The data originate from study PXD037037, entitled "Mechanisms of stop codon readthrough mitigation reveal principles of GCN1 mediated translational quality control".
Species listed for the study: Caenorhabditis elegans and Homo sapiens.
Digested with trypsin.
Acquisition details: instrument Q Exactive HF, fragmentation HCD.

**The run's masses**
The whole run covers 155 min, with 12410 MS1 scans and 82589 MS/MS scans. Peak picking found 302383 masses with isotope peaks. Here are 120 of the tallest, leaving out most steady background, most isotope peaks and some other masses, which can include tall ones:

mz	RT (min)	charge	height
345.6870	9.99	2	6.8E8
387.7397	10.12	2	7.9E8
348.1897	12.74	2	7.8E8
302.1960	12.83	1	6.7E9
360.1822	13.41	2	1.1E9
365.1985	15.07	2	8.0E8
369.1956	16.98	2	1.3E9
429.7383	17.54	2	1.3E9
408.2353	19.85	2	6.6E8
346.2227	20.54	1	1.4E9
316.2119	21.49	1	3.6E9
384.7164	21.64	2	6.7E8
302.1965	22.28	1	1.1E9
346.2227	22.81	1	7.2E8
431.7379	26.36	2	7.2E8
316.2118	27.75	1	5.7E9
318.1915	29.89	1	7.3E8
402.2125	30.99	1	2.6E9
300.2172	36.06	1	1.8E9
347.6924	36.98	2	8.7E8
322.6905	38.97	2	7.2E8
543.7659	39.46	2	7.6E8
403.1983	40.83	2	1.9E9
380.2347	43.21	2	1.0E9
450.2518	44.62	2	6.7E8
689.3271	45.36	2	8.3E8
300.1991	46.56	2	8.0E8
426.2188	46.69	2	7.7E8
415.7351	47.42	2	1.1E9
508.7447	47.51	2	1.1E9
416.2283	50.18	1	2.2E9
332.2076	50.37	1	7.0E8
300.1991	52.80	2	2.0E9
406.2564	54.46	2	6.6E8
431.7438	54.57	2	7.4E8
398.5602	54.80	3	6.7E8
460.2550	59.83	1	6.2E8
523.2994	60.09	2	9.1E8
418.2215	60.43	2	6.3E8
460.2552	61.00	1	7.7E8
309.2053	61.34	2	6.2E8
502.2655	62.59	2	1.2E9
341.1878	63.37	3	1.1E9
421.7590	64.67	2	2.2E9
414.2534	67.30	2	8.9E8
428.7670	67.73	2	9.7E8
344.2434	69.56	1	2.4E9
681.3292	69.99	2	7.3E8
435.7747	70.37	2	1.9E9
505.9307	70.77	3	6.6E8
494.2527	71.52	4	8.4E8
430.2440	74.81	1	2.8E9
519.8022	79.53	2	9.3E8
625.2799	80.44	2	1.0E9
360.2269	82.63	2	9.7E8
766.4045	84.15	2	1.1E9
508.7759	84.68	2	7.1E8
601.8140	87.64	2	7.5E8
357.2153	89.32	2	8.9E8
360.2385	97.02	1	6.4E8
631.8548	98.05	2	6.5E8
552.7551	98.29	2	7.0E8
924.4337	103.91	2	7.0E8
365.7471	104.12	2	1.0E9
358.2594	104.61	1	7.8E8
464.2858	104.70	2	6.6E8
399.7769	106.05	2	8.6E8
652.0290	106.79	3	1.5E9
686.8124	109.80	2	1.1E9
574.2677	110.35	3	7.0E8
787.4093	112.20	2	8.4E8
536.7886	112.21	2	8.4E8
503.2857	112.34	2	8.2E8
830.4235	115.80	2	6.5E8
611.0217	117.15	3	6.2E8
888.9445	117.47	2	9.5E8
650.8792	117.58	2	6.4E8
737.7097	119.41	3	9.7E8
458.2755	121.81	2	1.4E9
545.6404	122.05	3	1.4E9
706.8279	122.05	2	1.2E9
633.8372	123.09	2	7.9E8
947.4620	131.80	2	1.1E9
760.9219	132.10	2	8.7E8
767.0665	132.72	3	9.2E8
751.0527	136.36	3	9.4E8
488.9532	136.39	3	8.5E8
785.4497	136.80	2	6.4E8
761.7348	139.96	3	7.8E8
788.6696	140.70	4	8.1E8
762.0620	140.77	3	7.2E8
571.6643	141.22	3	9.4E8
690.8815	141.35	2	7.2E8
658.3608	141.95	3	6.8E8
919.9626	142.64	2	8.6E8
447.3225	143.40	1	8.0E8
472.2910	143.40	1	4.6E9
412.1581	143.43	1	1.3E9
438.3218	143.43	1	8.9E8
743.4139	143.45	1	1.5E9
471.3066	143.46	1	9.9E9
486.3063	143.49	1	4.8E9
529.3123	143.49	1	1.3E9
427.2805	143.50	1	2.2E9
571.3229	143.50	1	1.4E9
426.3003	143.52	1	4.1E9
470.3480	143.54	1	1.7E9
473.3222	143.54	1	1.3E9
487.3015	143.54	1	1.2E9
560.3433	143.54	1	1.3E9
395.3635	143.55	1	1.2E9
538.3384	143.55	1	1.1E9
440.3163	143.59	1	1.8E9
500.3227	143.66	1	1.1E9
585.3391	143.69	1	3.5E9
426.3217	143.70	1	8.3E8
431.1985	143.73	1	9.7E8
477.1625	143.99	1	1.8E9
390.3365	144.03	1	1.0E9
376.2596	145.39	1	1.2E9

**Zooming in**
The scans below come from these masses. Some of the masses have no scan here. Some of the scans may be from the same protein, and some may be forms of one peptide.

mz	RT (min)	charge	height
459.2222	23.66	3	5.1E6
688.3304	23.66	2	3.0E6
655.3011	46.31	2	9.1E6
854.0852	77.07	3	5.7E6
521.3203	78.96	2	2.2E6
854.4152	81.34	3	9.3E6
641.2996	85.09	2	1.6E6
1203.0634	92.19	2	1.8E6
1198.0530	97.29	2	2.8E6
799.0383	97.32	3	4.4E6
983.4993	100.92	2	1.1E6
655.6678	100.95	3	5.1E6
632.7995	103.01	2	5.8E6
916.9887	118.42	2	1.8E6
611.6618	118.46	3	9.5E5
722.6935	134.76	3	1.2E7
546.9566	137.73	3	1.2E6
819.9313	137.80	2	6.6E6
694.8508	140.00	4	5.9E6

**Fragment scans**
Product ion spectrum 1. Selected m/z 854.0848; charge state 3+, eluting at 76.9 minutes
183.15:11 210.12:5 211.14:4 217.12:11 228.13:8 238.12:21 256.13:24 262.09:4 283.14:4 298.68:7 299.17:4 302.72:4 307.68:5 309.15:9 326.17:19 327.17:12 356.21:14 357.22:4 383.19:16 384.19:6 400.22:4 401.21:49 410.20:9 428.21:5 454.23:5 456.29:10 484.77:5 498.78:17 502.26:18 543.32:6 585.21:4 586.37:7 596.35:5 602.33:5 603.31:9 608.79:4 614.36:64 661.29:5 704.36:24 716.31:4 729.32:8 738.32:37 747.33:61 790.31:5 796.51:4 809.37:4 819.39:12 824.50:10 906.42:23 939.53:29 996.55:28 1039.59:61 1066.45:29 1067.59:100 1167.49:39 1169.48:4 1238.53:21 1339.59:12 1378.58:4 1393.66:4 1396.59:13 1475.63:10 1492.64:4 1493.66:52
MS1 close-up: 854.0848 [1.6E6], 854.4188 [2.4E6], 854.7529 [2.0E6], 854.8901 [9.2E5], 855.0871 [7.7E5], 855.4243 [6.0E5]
Top candidate: RTVVSAPIDGAPGTATC[Carbamidomethyl]SDTTTPER
ID confidence: 99%
From: Secreted protein (CELE_ZC373.2, Q23258)
What each peak is:
183.15 11 int PI-CO
210.12 5 ?
211.14 4 int PI
217.12 11 ?
228.13 8 ?
238.12 21 int SAP-H2O
256.13 24 int SAP
262.09 4 int TC[Carbamidomethyl]
283.14 4 int GAPG
298.68 7 b(6)-H2O++
299.17 4 b(6)-NH3++
302.72 4 ?
307.68 5 b(6)++
309.15 9 ?
326.17 19 int PID
327.17 12 int APGT
356.21 14 b(7)++
357.22 4 b(3)
383.19 16 int PIDG
384.19 6 y(3)-NH3
400.22 4 ?
401.21 49 y(3)
410.20 9 ?
428.21 5 int PGTAT
454.23 5 int PIDGA
456.29 10 b(4)
484.77 5 ?
498.78 17 b(10)++
502.26 18 y(4)
543.32 6 b(5)
585.21 4 ?
586.37 7 a(6)
596.35 5 b(6)-H2O
602.33 5 b(13)-H2O++
603.31 9 y(5)
608.79 4 ?
614.36 64 b(6)
661.29 5 y(12)-H2O++
704.36 24 y(6)
716.31 4 ?
729.32 8 ?
738.32 37 y(14)-H2O++
747.33 61 y(14)++
790.31 5 ?
796.51 4 ?
809.37 4 ?
819.39 12 y(7)
824.50 10 b(8)
906.42 23 y(8)
939.53 29 b(9)
996.55 28 b(10)
1039.59 61 a(11)
1066.45 29 y(9)
1067.59 100 b(11)
1167.49 39 y(10)
1169.48 4 ?
1238.53 21 y(11)
1339.59 12 y(12)
1378.58 4 y(13)-H2O
1393.66 4 ?
1396.59 13 y(13)
1475.63 10 y(14)-H2O
1492.64 4 ?
1493.66 52 y(14)

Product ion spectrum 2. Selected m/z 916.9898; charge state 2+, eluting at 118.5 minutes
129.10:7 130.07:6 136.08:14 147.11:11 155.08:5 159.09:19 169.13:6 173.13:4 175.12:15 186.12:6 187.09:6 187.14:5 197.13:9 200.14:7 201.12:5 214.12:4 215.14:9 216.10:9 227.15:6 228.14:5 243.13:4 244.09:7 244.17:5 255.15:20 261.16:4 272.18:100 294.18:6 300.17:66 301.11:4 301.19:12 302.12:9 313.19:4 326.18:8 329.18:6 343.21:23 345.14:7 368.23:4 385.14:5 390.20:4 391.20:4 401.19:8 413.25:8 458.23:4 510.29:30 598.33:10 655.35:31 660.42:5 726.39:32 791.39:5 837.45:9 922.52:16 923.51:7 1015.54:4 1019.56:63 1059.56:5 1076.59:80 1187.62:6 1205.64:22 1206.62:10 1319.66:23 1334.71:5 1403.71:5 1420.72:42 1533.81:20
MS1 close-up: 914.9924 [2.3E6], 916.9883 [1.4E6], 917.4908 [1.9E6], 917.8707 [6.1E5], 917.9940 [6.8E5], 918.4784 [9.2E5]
Top candidate: WIITNEGPPVAGPSAPAR
ID confidence: 99%
From: Specificity protein transcription factor 3 (sptf-3, Q9XW26)
What each peak is:
129.10 7 ?
130.07 6 ?
136.08 14 ?
147.11 11 ?
155.08 5 int GP
159.09 19 imm(W)
169.13 6 int PV-CO
173.13 4 ?
175.12 15 y(1)
186.12 6 ?
187.09 6 ?
187.14 5 int IT-CO
197.13 9 int PV
200.14 7 ?
201.12 5 ?
214.12 4 ?
215.14 9 int IT
216.10 9 int TN
227.15 6 ?
228.14 5 int VAG
243.13 4 ?
244.09 7 int NE
244.17 5 ?
255.15 20 ?
261.16 4 ?
272.18 100 a(2)
294.18 6 int PPV
300.17 66 b(2)
301.11 4 int NEG
301.19 12 ?
302.12 9 ?
313.19 4 ?
326.18 8 y(3)-NH3
329.18 6 int ITN
343.21 23 y(3)
345.14 7 int TNE
368.23 4 ?
385.14 5 ?
390.20 4 ?
391.20 4 ?
401.19 8 ?
413.25 8 b(3)
458.23 4 int ITNE
510.29 30 y(11)++
598.33 10 y(6)
655.35 31 y(7)
660.42 5 ?
726.39 32 y(8)
791.39 5 ?
837.45 9 ?
922.52 16 y(10)
923.51 7 ?
1015.54 4 ?
1019.56 63 y(11)
1059.56 5 y(12)-NH3
1076.59 80 y(12)
1187.62 6 y(13)-H2O
1205.64 22 y(13)
1206.62 10 ?
1319.66 23 y(14)
1334.71 5 ?
1403.71 5 y(15)-NH3
1420.72 42 y(15)
1533.81 20 y(16)

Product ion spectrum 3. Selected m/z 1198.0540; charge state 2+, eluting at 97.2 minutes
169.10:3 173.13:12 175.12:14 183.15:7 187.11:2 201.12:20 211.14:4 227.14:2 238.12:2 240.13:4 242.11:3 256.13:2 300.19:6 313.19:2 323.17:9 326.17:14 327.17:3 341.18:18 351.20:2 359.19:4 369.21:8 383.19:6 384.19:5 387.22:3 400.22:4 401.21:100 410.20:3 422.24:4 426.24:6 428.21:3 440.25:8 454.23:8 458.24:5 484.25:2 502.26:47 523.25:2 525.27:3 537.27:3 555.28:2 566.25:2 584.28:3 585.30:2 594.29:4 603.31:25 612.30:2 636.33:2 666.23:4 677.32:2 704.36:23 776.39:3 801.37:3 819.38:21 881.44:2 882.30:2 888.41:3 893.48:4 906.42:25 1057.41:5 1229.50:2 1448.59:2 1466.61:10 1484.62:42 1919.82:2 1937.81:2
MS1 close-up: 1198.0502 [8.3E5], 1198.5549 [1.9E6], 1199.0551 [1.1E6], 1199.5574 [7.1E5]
Relative to scan 1, this peptide measures about 165.14 Da lighter. Recurring here: scan 1's y(3), y(4), y(5), y(6), y(7) and y(8).
Top candidate: TVVSAPIDGAPGTATC[Trioxidation]SDTTTPER
ID confidence: 90%
From: Secreted protein (CELE_ZC373.2, Q23258)
What each peak is:
169.10 3 int AP
173.13 12 a(2)
175.12 14 y(1)
183.15 7 int PI-CO
187.11 2 int VS
201.12 20 b(2)
211.14 4 int PI
227.14 2 ?
238.12 2 int SAP-H2O
240.13 4 ?
242.11 3 ?
256.13 2 int SAP
300.19 6 b(3)
313.19 2 ?
323.17 9 ?
326.17 14 int PID
327.17 3 int APGT
341.18 18 ?
351.20 2 ?
359.19 4 ?
369.21 8 b(4)-H2O
383.19 6 int PIDG
384.19 5 y(3)-NH3
387.22 3 b(4)
400.22 4 ?
401.21 100 y(3)
410.20 3 ?
422.24 4 ?
426.24 6 ?
428.21 3 int PGTAT
440.25 8 b(5)-H2O
454.23 8 int PIDGA
458.24 5 ?
484.25 2 y(4)-H2O
502.26 47 y(4)
523.25 2 ?
525.27 3 ?
537.27 3 ?
555.28 2 ?
566.25 2 ?
584.28 3 ?
585.30 2 y(5)-H2O
594.29 4 ?
603.31 25 y(5)
612.30 2 ?
636.33 2 ?
666.23 4 ?
677.32 2 ?
704.36 23 y(6)
776.39 3 ?
801.37 3 y(7)-H2O
819.38 21 y(7)
881.44 2 ?
882.30 2 ?
888.41 3 y(8)-H2O
893.48 4 b(10)-H2O
906.42 25 y(8)
1057.41 5 y(9)
1229.50 2 y(11)
1448.59 2 ?
1466.61 10 y(14)-H2O
1484.62 42 y(14)
1919.82 2 y(19)-H2O
1937.81 2 ?

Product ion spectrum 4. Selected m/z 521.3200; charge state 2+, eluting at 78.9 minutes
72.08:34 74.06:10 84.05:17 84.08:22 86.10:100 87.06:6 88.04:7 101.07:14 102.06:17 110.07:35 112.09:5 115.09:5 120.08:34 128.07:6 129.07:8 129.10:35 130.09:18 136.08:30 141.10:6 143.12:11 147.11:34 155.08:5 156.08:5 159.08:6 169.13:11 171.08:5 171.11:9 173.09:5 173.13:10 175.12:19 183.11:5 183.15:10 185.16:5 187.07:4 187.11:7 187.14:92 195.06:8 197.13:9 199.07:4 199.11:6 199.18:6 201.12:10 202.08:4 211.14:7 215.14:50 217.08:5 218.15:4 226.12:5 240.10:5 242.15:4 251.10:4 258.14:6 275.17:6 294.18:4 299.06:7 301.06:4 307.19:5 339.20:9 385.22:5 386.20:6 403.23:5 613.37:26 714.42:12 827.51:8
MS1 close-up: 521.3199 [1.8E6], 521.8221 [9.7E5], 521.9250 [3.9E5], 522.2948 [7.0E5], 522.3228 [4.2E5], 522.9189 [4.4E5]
Top candidate: TLITPLQQK
ID confidence: 99%
From: Large ribosomal subunit protein uL23B (rpl-23A.2, Q20647) (or a close relative)
What each peak is:
72.08 34 ?
74.06 10 a(1)
84.05 17 imm(Q-NH3)
84.08 22 imm(K-NH3)
86.10 100 imm(L/I)
87.06 6 ?
88.04 7 ?
101.07 14 imm(Q)
102.06 17 ?
110.07 35 ?
112.09 5 ?
115.09 5 ?
120.08 34 ?
128.07 6 ?
129.07 8 ?
129.10 35 y(1)-H2O
130.09 18 y(1)-NH3
136.08 30 ?
141.10 6 ?
143.12 11 ?
147.11 34 y(1)
155.08 5 ?
156.08 5 ?
159.08 6 ?
169.13 11 ?
171.08 5 ?
171.11 9 int TP-CO
173.09 5 ?
173.13 10 ?
175.12 19 ?
183.11 5 ?
183.15 10 int PL-CO
185.16 5 ?
187.07 4 ?
187.11 7 ?
187.14 92 a(2)
195.06 8 ?
197.13 9 b(2)-H2O
199.07 4 ?
199.11 6 int TP
199.18 6 ?
201.12 10 ?
202.08 4 ?
211.14 7 int PL
215.14 50 b(2)
217.08 5 ?
218.15 4 ?
226.12 5 ?
240.10 5 ?
242.15 4 int LQ
251.10 4 ?
258.14 6 y(2)-NH3
275.17 6 y(2)
294.18 4 ?
299.06 7 ?
301.06 4 ?
307.19 5 y(5)++
339.20 9 int PLQ
385.22 5 y(3)-H2O
386.20 6 y(3)-NH3
403.23 5 y(3)
613.37 26 y(5)
714.42 12 y(6)
827.51 8 y(7)

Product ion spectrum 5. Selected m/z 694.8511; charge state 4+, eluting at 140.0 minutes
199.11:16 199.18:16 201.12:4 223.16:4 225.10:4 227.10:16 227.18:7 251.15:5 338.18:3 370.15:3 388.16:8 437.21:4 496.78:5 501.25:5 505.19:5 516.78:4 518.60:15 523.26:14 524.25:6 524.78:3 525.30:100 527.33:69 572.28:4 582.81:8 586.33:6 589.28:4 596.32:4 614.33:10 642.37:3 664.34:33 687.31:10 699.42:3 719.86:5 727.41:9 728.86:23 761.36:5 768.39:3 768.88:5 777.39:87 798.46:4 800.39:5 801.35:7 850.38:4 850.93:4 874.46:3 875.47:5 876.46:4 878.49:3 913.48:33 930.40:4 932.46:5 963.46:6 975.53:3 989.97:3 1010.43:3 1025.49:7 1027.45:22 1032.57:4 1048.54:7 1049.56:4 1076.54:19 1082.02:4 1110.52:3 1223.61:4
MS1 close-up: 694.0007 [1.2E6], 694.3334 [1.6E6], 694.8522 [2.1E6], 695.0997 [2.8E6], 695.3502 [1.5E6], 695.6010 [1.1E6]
Top candidate: ILYSHLADYFPEYDGPPRDPIAAR
ID confidence: 99%
From: Guanine nucleotide-binding protein subunit alpha (egl-30, G5EGU1)
What each peak is:
199.11 16 int PE-CO
199.18 16 a(2)
201.12 4 ?
223.16 4 int HL-CO
225.10 4 int SH
227.10 16 int PE
227.18 7 b(2)
251.15 5 int HL
338.18 3 int SHL
370.15 3 int YSH-H2O
388.16 8 int YSH
437.21 4 int HLAD
496.78 5 y(9)++
501.25 5 int LYSH
505.19 5 ?
516.78 4 y(10)-NH3++
518.60 15 y(14)+++
523.26 14 ?
524.25 6 ?
524.78 3 ?
525.30 100 y(10)++
527.33 69 y(5)
572.28 4 ?
582.81 8 y(11)++
586.33 6 a(5)
589.28 4 ?
596.32 4 b(5)-H2O
614.33 10 b(5)
642.37 3 ?
664.34 33 y(12)++
687.31 10 ?
699.42 3 a(6)
719.86 5 y(13)-H2O++
727.41 9 b(6)
728.86 23 y(13)++
761.36 5 ?
768.39 3 y(14)-H2O++
768.88 5 y(14)-NH3++
777.39 87 y(14)++
798.46 4 b(7)
800.39 5 ?
801.35 7 ?
850.38 4 ?
850.93 4 y(15)++
874.46 3 ?
875.47 5 ?
876.46 4 ?
878.49 3 y(8)-NH3
913.48 33 b(8)
930.40 4 ?
932.46 5 y(16)++
963.46 6 ?
975.53 3 y(9)-NH3
989.97 3 b(17)++
1010.43 3 ?
1025.49 7 y(18)++
1027.45 22 ?
1032.57 4 y(10)-NH3
1048.54 7 ?
1049.56 4 ?
1076.54 19 b(9)
1082.02 4 y(19)++
1110.52 3 ?
1223.61 4 b(10)

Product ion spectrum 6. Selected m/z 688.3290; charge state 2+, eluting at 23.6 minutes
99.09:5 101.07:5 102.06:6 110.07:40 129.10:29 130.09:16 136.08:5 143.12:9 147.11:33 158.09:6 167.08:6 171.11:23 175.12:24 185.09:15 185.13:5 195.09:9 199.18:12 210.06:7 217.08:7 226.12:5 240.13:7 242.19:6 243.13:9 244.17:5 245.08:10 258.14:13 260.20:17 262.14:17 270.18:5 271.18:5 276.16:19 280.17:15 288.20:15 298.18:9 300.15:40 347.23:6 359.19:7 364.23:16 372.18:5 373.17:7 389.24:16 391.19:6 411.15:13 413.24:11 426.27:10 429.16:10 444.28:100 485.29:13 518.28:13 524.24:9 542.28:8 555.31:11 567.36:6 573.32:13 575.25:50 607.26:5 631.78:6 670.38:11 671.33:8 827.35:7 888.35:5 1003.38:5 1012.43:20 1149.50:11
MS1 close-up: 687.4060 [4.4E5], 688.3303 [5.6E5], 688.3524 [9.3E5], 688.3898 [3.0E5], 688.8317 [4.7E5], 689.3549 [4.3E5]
Top candidate: IIHGQGYSEEDK
ID confidence: 99%
From: Guanine nucleotide-binding protein subunit alpha (egl-30, G5EGU1)
What each peak is:
99.09 5 ?
101.07 5 imm(Q)
102.06 6 imm(E)
110.07 40 imm(H)
129.10 29 y(1)-H2O
130.09 16 y(1)-NH3
136.08 5 imm(Y)
143.12 9 ?
147.11 33 y(1)
158.09 6 ?
167.08 6 ?
171.11 23 ?
175.12 24 ?
185.09 15 ?
185.13 5 ?
195.09 9 ?
199.18 12 a(2)
210.06 7 ?
217.08 7 ?
226.12 5 ?
240.13 7 ?
242.19 6 ?
243.13 9 ?
244.17 5 ?
245.08 10 ?
258.14 13 ?
260.20 17 ?
262.14 17 y(2)
270.18 5 ?
271.18 5 ?
276.16 19 ?
280.17 15 ?
288.20 15 ?
298.18 9 ?
300.15 40 ?
347.23 6 ?
359.19 7 ?
364.23 16 b(3)
372.18 5 ?
373.17 7 y(3)-H2O
389.24 16 ?
391.19 6 y(3)
411.15 13 ?
413.24 11 ?
426.27 10 ?
429.16 10 ?
444.28 100 ?
485.29 13 ?
518.28 13 ?
524.24 9 ?
542.28 8 ?
555.31 11 ?
567.36 6 ?
573.32 13 ?
575.25 50 y(10)++
607.26 5 y(5)
631.78 6 y(11)++
670.38 11 ?
671.33 8 ?
827.35 7 y(7)
888.35 5 ?
1003.38 5 ?
1012.43 20 y(9)
1149.50 11 y(10)

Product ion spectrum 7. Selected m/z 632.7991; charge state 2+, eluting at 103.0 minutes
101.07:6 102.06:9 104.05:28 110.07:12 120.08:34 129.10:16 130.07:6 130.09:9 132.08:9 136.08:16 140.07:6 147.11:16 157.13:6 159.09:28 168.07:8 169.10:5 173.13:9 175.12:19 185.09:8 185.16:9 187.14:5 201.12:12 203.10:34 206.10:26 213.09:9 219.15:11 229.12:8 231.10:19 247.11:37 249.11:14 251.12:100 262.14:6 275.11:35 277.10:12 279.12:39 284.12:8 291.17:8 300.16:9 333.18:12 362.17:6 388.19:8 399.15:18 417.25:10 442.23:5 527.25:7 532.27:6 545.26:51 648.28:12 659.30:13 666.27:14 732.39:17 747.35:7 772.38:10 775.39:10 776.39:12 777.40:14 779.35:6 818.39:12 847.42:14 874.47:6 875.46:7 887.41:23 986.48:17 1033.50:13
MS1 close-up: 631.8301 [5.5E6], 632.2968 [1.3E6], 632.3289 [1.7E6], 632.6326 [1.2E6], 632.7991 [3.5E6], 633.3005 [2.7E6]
Top candidate: MFVDLNPDADK
ID confidence: 99%
From: Guanine nucleotide-binding protein subunit alpha (egl-30, G5EGU1)
What each peak is:
101.07 6 ?
102.06 9 ?
104.05 28 imm(M)
110.07 12 ?
120.08 34 imm(F)
129.10 16 y(1)-H2O
130.07 6 ?
130.09 9 y(1)-NH3
132.08 9 ?
136.08 16 ?
140.07 6 ?
147.11 16 y(1)
157.13 6 ?
159.09 28 ?
168.07 8 ?
169.10 5 ?
173.13 9 ?
175.12 19 ?
185.09 8 ?
185.16 9 ?
187.14 5 ?
201.12 12 ?
203.10 34 ?
206.10 26 ?
213.09 9 ?
219.15 11 ?
229.12 8 ?
231.10 19 ?
247.11 37 ?
249.11 14 ?
251.12 100 a(2)
262.14 6 y(2)
275.11 35 ?
277.10 12 ?
279.12 39 b(2)
284.12 8 int PDA
291.17 8 ?
300.16 9 ?
333.18 12 y(3)
362.17 6 int FVD
388.19 8 ?
399.15 18 int PDAD
417.25 10 ?
442.23 5 int VDLN
527.25 7 y(5)-H2O
532.27 6 ?
545.26 51 y(5)
648.28 12 ?
659.30 13 y(6)
666.27 14 ?
732.39 17 ?
747.35 7 ?
772.38 10 y(7)
775.39 10 ?
776.39 12 ?
777.40 14 ?
779.35 6 ?
818.39 12 ?
847.42 14 ?
874.47 6 ?
875.46 7 ?
887.41 23 y(8)
986.48 17 y(9)
1033.50 13 ?

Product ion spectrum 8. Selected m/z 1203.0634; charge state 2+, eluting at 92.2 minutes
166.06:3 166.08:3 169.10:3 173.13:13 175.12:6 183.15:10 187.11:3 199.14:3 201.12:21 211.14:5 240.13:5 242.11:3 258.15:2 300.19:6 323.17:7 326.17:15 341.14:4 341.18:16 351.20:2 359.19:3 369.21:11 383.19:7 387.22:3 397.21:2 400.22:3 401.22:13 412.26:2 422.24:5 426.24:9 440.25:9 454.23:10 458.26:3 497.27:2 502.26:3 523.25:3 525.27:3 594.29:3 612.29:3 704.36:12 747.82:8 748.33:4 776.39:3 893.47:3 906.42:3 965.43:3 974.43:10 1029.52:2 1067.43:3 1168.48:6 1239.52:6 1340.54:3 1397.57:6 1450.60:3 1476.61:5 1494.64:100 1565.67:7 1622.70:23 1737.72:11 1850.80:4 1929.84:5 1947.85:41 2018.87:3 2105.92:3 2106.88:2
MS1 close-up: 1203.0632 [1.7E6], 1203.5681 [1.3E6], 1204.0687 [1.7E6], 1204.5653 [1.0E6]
Top candidate: unknown

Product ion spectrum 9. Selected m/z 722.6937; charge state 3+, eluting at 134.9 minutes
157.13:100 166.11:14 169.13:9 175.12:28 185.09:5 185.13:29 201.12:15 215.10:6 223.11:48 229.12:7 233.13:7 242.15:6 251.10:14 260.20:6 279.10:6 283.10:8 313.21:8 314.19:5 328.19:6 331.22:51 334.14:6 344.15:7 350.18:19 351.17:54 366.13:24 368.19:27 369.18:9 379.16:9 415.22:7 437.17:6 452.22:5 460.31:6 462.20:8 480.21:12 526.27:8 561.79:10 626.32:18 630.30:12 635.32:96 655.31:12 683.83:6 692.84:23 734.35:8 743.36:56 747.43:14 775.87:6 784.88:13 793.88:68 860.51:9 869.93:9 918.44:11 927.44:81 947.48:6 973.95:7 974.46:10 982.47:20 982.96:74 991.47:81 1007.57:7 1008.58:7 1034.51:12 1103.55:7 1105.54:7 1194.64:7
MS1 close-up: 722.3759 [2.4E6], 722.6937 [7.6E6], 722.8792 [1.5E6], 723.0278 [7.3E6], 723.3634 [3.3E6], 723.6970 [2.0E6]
Top candidate: no reliable match

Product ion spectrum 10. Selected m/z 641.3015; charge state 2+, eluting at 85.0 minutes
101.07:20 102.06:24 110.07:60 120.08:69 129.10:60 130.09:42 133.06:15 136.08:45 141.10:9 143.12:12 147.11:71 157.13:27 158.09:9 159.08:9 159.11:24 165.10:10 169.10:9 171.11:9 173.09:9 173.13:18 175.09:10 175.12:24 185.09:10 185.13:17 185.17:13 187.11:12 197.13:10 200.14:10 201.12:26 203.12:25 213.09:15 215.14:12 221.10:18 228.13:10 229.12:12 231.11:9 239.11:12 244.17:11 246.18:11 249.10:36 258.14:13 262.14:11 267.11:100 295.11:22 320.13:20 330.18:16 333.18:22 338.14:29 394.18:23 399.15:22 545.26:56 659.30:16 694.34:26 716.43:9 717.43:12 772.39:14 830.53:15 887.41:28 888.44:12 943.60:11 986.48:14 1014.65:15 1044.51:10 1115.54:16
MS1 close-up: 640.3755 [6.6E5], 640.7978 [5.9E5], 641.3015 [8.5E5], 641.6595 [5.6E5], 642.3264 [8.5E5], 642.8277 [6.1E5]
Top candidate: M[Oxidation]FVDLNPDADK via the M+1 peak
ID confidence: 99%
From: Guanine nucleotide-binding protein subunit alpha (egl-30, G5EGU1)
What each peak is:
101.07 20 ?
102.06 24 ?
110.07 60 ?
120.08 69 imm(F)
129.10 60 y(1)-H2O
130.09 42 y(1)-NH3
133.06 15 ?
136.08 45 ?
141.10 9 ?
143.12 12 ?
147.11 71 y(1)
157.13 27 ?
158.09 9 ?
159.08 9 ?
159.11 24 ?
165.10 10 ?
169.10 9 ?
171.11 9 ?
173.09 9 ?
173.13 18 ?
175.09 10 ?
175.12 24 ?
185.09 10 ?
185.13 17 ?
185.17 13 ?
187.11 12 ?
197.13 10 ?
200.14 10 ?
201.12 26 ?
203.12 25 ?
213.09 15 ?
215.14 12 ?
221.10 18 ?
228.13 10 ?
229.12 12 ?
231.11 9 b(2)-CH4SO
239.11 12 ?
244.17 11 ?
246.18 11 ?
249.10 36 ?
258.14 13 ?
262.14 11 y(2)
267.11 100 a(2)
295.11 22 b(2)
320.13 20 ?
330.18 16 b(3)-CH4SO
333.18 22 y(3)
338.14 29 ?
394.18 23 b(3)
399.15 22 int PDAD
545.26 56 y(5)
659.30 16 y(6)
694.34 26 ?
716.43 9 ?
717.43 12 ?
772.39 14 y(7)
830.53 15 ?
887.41 28 y(8)
888.44 12 ?
943.60 11 ?
986.48 14 y(9)
1014.65 15 ?
1044.51 10 ?
1115.54 16 y(10)-H2O

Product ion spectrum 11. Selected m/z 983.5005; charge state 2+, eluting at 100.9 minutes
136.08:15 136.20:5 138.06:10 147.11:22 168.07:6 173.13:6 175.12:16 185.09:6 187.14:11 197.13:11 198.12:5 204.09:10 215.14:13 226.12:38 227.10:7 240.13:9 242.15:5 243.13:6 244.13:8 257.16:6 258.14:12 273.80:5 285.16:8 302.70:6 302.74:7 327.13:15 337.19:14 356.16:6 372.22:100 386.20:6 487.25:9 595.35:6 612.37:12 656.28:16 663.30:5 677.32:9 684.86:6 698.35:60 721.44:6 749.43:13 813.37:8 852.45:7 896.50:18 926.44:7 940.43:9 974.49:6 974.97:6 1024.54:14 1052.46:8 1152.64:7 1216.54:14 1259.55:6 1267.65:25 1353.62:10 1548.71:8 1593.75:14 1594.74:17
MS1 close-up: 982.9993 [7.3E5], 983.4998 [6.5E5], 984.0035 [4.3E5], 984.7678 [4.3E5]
Top candidate: ITLGNLHFQQDPNDPQK via the M+1 peak
ID confidence: 99%
From: Specificity protein transcription factor 3 (sptf-3, Q9XW26)
What each peak is:
136.08 15 ?
136.20 5 ?
138.06 10 ?
147.11 22 y(1)
168.07 6 ?
173.13 6 ?
175.12 16 ?
185.09 6 ?
187.14 11 a(2)
197.13 11 b(2)-H2O
198.12 5 int PQ-CO
204.09 10 ?
215.14 13 b(2)
226.12 38 int PQ
227.10 7 ?
240.13 9 ?
242.15 5 ?
243.13 6 ?
244.13 8 ?
257.16 6 y(2)-H2O
258.14 12 y(2)-NH3
273.80 5 ?
285.16 8 int LGN
302.70 6 ?
302.74 7 ?
327.13 15 int DPN
337.19 14 ?
356.16 6 ?
372.22 100 y(3)
386.20 6 int TLGN
487.25 9 y(4)
595.35 6 b(6)-NH3
612.37 12 b(6)
656.28 16 ?
663.30 5 ?
677.32 9 y(11)++
684.86 6 ?
698.35 60 y(6)
721.44 6 ?
749.43 13 b(7)
813.37 8 y(7)
852.45 7 ?
896.50 18 b(8)
926.44 7 y(16)++
940.43 9 ?
974.49 6 precursor-NH3++
974.97 6 ?
1024.54 14 b(9)
1052.46 8 y(9)-NH3
1152.64 7 b(10)
1216.54 14 y(10)
1259.55 6 ?
1267.65 25 b(11)
1353.62 10 y(11)
1548.71 8 ?
1593.75 14 b(14)
1594.74 17 b(14) M+1

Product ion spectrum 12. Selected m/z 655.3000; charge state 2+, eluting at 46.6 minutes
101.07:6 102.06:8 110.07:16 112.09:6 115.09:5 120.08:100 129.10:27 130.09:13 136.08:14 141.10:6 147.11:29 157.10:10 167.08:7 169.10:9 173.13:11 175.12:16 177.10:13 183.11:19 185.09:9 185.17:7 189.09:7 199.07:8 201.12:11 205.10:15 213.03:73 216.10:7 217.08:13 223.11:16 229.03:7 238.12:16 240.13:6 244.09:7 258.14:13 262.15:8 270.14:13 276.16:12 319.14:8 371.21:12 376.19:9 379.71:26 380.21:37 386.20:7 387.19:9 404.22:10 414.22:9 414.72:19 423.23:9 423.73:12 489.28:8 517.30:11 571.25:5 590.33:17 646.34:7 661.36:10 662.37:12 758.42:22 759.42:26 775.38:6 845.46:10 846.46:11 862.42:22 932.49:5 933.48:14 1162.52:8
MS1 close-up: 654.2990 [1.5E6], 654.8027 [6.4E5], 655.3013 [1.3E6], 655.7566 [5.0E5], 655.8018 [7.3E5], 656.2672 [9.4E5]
Top candidate: FGNESEELQEK
ID confidence: 99%
From: Guanine nucleotide-binding protein subunit alpha (egl-30, G5EGU1)
What each peak is:
101.07 6 imm(Q)
102.06 8 imm(E)
110.07 16 ?
112.09 6 ?
115.09 5 ?
120.08 100 imm(F)
129.10 27 y(1)-H2O
130.09 13 y(1)-NH3
136.08 14 ?
141.10 6 ?
147.11 29 y(1)
157.10 10 ?
167.08 7 ?
169.10 9 ?
173.13 11 ?
175.12 16 ?
177.10 13 a(2)
183.11 19 ?
185.09 9 ?
185.17 7 ?
189.09 7 ?
199.07 8 ?
201.12 11 ?
205.10 15 b(2)
213.03 73 ?
216.10 7 ?
217.08 13 ?
223.11 16 ?
229.03 7 ?
238.12 16 ?
240.13 6 ?
244.09 7 ?
258.14 13 y(2)-H2O
262.15 8 ?
270.14 13 ?
276.16 12 y(2)
319.14 8 b(3)
371.21 12 ?
376.19 9 ?
379.71 26 ?
380.21 37 ?
386.20 7 y(3)-H2O
387.19 9 y(3)-NH3
404.22 10 y(3)
414.22 9 ?
414.72 19 ?
423.23 9 ?
423.73 12 ?
489.28 8 ?
517.30 11 y(4)
571.25 5 ?
590.33 17 ?
646.34 7 y(5)
661.36 10 ?
662.37 12 ?
758.42 22 ?
759.42 26 ?
775.38 6 y(6)
845.46 10 ?
846.46 11 ?
862.42 22 y(7)
932.49 5 ?
933.48 14 ?
1162.52 8 y(10)

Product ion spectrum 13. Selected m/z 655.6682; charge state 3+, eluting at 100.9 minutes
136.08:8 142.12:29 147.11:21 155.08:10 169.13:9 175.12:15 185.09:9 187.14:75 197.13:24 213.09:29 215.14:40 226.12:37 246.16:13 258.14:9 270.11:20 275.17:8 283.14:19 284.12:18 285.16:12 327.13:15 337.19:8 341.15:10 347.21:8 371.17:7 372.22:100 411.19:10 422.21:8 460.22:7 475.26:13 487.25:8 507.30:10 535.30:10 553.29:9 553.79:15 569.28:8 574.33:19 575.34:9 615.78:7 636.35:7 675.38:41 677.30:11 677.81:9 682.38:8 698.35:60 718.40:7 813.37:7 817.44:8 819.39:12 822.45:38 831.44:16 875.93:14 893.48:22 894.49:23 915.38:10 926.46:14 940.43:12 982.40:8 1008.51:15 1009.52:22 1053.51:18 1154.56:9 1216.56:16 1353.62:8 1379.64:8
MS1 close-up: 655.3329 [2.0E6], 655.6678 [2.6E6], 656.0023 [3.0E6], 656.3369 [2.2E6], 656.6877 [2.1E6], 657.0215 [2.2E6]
Top candidate: ITLGNLHFQQDPNDPQK
ID confidence: 99%
From: Specificity protein transcription factor 3 (sptf-3, Q9XW26)
What each peak is:
136.08 8 ?
142.12 29 ?
147.11 21 y(1)
155.08 10 ?
169.13 9 ?
175.12 15 ?
185.09 9 ?
187.14 75 a(2)
197.13 24 b(2)-H2O
213.09 29 ?
215.14 40 b(2)
226.12 37 ?
246.16 13 ?
258.14 9 y(2)-NH3
270.11 20 ?
275.17 8 y(2)
283.14 19 ?
284.12 18 ?
285.16 12 ?
327.13 15 int DPN
337.19 8 ?
341.15 10 int QDP
347.21 8 ?
371.17 7 ?
372.22 100 y(3)
411.19 10 ?
422.21 8 int GNLH
460.22 7 ?
475.26 13 ?
487.25 8 y(4)
507.30 10 ?
535.30 10 ?
553.29 9 ?
553.79 15 ?
569.28 8 ?
574.33 19 ?
575.34 9 ?
615.78 7 ?
636.35 7 ?
675.38 41 ?
677.30 11 ?
677.81 9 ?
682.38 8 ?
698.35 60 y(6)
718.40 7 ?
813.37 7 y(7)
817.44 8 ?
819.39 12 y(14)++
822.45 38 ?
831.44 16 ?
875.93 14 y(15)++
893.48 22 ?
894.49 23 ?
915.38 10 ?
926.46 14 y(16)++
940.43 12 ?
982.40 8 ?
1008.51 15 ?
1009.52 22 ?
1053.51 18 ?
1154.56 9 ?
1216.56 16 y(10)
1353.62 8 y(11)
1379.64 8 ?

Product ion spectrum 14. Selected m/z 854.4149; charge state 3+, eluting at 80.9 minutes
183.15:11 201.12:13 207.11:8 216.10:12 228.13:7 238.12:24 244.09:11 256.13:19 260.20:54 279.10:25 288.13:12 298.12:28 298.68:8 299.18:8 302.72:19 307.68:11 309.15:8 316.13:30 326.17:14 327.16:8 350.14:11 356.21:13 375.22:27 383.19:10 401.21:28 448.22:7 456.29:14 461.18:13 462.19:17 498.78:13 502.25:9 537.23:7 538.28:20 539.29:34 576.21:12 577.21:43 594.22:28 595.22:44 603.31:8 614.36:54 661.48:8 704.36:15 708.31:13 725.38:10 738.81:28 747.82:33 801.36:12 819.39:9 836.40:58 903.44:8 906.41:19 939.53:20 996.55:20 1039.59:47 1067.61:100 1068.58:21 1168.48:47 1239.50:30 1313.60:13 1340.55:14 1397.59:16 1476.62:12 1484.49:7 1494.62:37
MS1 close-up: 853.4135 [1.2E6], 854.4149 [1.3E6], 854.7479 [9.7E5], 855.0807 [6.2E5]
Top candidate: no confident match

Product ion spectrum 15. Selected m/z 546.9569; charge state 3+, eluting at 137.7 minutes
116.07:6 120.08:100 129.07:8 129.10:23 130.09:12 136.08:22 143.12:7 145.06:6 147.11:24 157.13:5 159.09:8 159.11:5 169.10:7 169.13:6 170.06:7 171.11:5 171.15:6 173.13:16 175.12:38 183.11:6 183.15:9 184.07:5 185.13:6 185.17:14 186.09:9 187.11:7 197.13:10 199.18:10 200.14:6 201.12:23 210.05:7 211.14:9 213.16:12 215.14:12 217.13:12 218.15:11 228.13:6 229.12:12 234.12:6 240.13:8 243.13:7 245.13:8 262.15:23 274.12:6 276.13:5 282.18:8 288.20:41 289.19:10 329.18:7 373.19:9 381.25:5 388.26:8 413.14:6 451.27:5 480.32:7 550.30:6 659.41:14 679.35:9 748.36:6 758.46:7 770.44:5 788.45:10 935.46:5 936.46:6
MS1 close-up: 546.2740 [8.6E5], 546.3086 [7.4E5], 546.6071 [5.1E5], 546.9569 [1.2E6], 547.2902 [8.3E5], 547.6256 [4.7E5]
Top candidate: GSFANFGAVELGTVAAK
ID confidence: 90%
From: Acetyl-CoA C-acetyltransferase (CELE_T02G5.7, Q22101)
What each peak is:
116.07 6 ?
120.08 100 imm(F)
129.07 8 ?
129.10 23 y(1)-H2O
130.09 12 y(1)-NH3
136.08 22 ?
143.12 7 ?
145.06 6 b(2)
147.11 24 y(1)
157.13 5 ?
159.09 8 ?
159.11 5 ?
169.10 7 ?
169.13 6 ?
170.06 7 ?
171.11 5 ?
171.15 6 ?
173.13 16 ?
175.12 38 ?
183.11 6 ?
183.15 9 ?
184.07 5 ?
185.13 6 ?
185.17 14 ?
186.09 9 ?
187.11 7 ?
197.13 10 ?
199.18 10 ?
200.14 6 y(2)-H2O
201.12 23 y(2)-NH3
210.05 7 ?
211.14 9 ?
213.16 12 ?
215.14 12 ?
217.13 12 ?
218.15 11 y(2)
228.13 6 int GAV
229.12 12 ?
234.12 6 ?
240.13 8 ?
243.13 7 ?
245.13 8 ?
262.15 23 ?
274.12 6 b(3)-H2O
276.13 5 int FGA
282.18 8 ?
288.20 41 ?
289.19 10 y(3)
329.18 7 int GTVA
373.19 9 ?
381.25 5 ?
388.26 8 y(4)
413.14 6 ?
451.27 5 ?
480.32 7 ?
550.30 6 ?
659.41 14 y(7)
679.35 9 ?
748.36 6 ?
758.46 7 ?
770.44 5 y(8)-H2O
788.45 10 y(8)
935.46 5 ?
936.46 6 ?

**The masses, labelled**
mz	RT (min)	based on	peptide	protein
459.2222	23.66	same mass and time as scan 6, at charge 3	IIHGQGYSEEDK	egl-30
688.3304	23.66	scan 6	IIHGQGYSEEDK	egl-30
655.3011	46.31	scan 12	FGNESEELQEK	egl-30
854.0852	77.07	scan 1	RTVVSAPIDGAPGTATC[Carbamidomethyl]SDTTTPER	Secreted protein (Q23258)
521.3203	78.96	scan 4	TLITPLQQK	rpl-23A.2 (or a close relative)
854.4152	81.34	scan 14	no label	-
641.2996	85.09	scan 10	M[Oxidation]FVDLNPDADK via the M+1 peak	egl-30
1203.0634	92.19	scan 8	no label	-
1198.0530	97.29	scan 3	TVVSAPIDGAPGTATC[Trioxidation]SDTTTPER	Secreted protein (Q23258)
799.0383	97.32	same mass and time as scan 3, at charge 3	TVVSAPIDGAPGTATC[Trioxidation]SDTTTPER	Secreted protein (Q23258)
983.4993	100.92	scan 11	ITLGNLHFQQDPNDPQK via the M+1 peak	sptf-3
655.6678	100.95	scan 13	ITLGNLHFQQDPNDPQK	sptf-3
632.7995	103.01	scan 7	MFVDLNPDADK	egl-30
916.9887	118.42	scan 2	WIITNEGPPVAGPSAPAR	sptf-3
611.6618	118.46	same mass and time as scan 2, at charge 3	WIITNEGPPVAGPSAPAR	sptf-3
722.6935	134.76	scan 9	no label	-
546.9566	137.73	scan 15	GSFANFGAVELGTVAAK	Acetyl-CoA C-acetyltransferase (Q22101)
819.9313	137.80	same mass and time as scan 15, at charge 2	GSFANFGAVELGTVAAK	Acetyl-CoA C-acetyltransferase (Q22101)
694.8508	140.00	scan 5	ILYSHLADYFPEYDGPPRDPIAAR	egl-30

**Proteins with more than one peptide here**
- Scans 1 and 3: 2 peptides of Secreted protein (CELE_ZC373.2, Q23258). These scans cover residues 28-52 of its 104 residues.
- Scans 2, 11 and 13: 2 peptides of Specificity protein transcription factor 3 (sptf-3, Q9XW26). These scans cover residues 219-253 of its 412 residues.
- Scans 5, 6, 7, 10 and 12: 4 peptides of Guanine nucleotide-binding protein subunit alpha (egl-30, G5EGU1). These scans cover residues 55-66, 95-105, 279-302 and 308-318 of its 355 residues.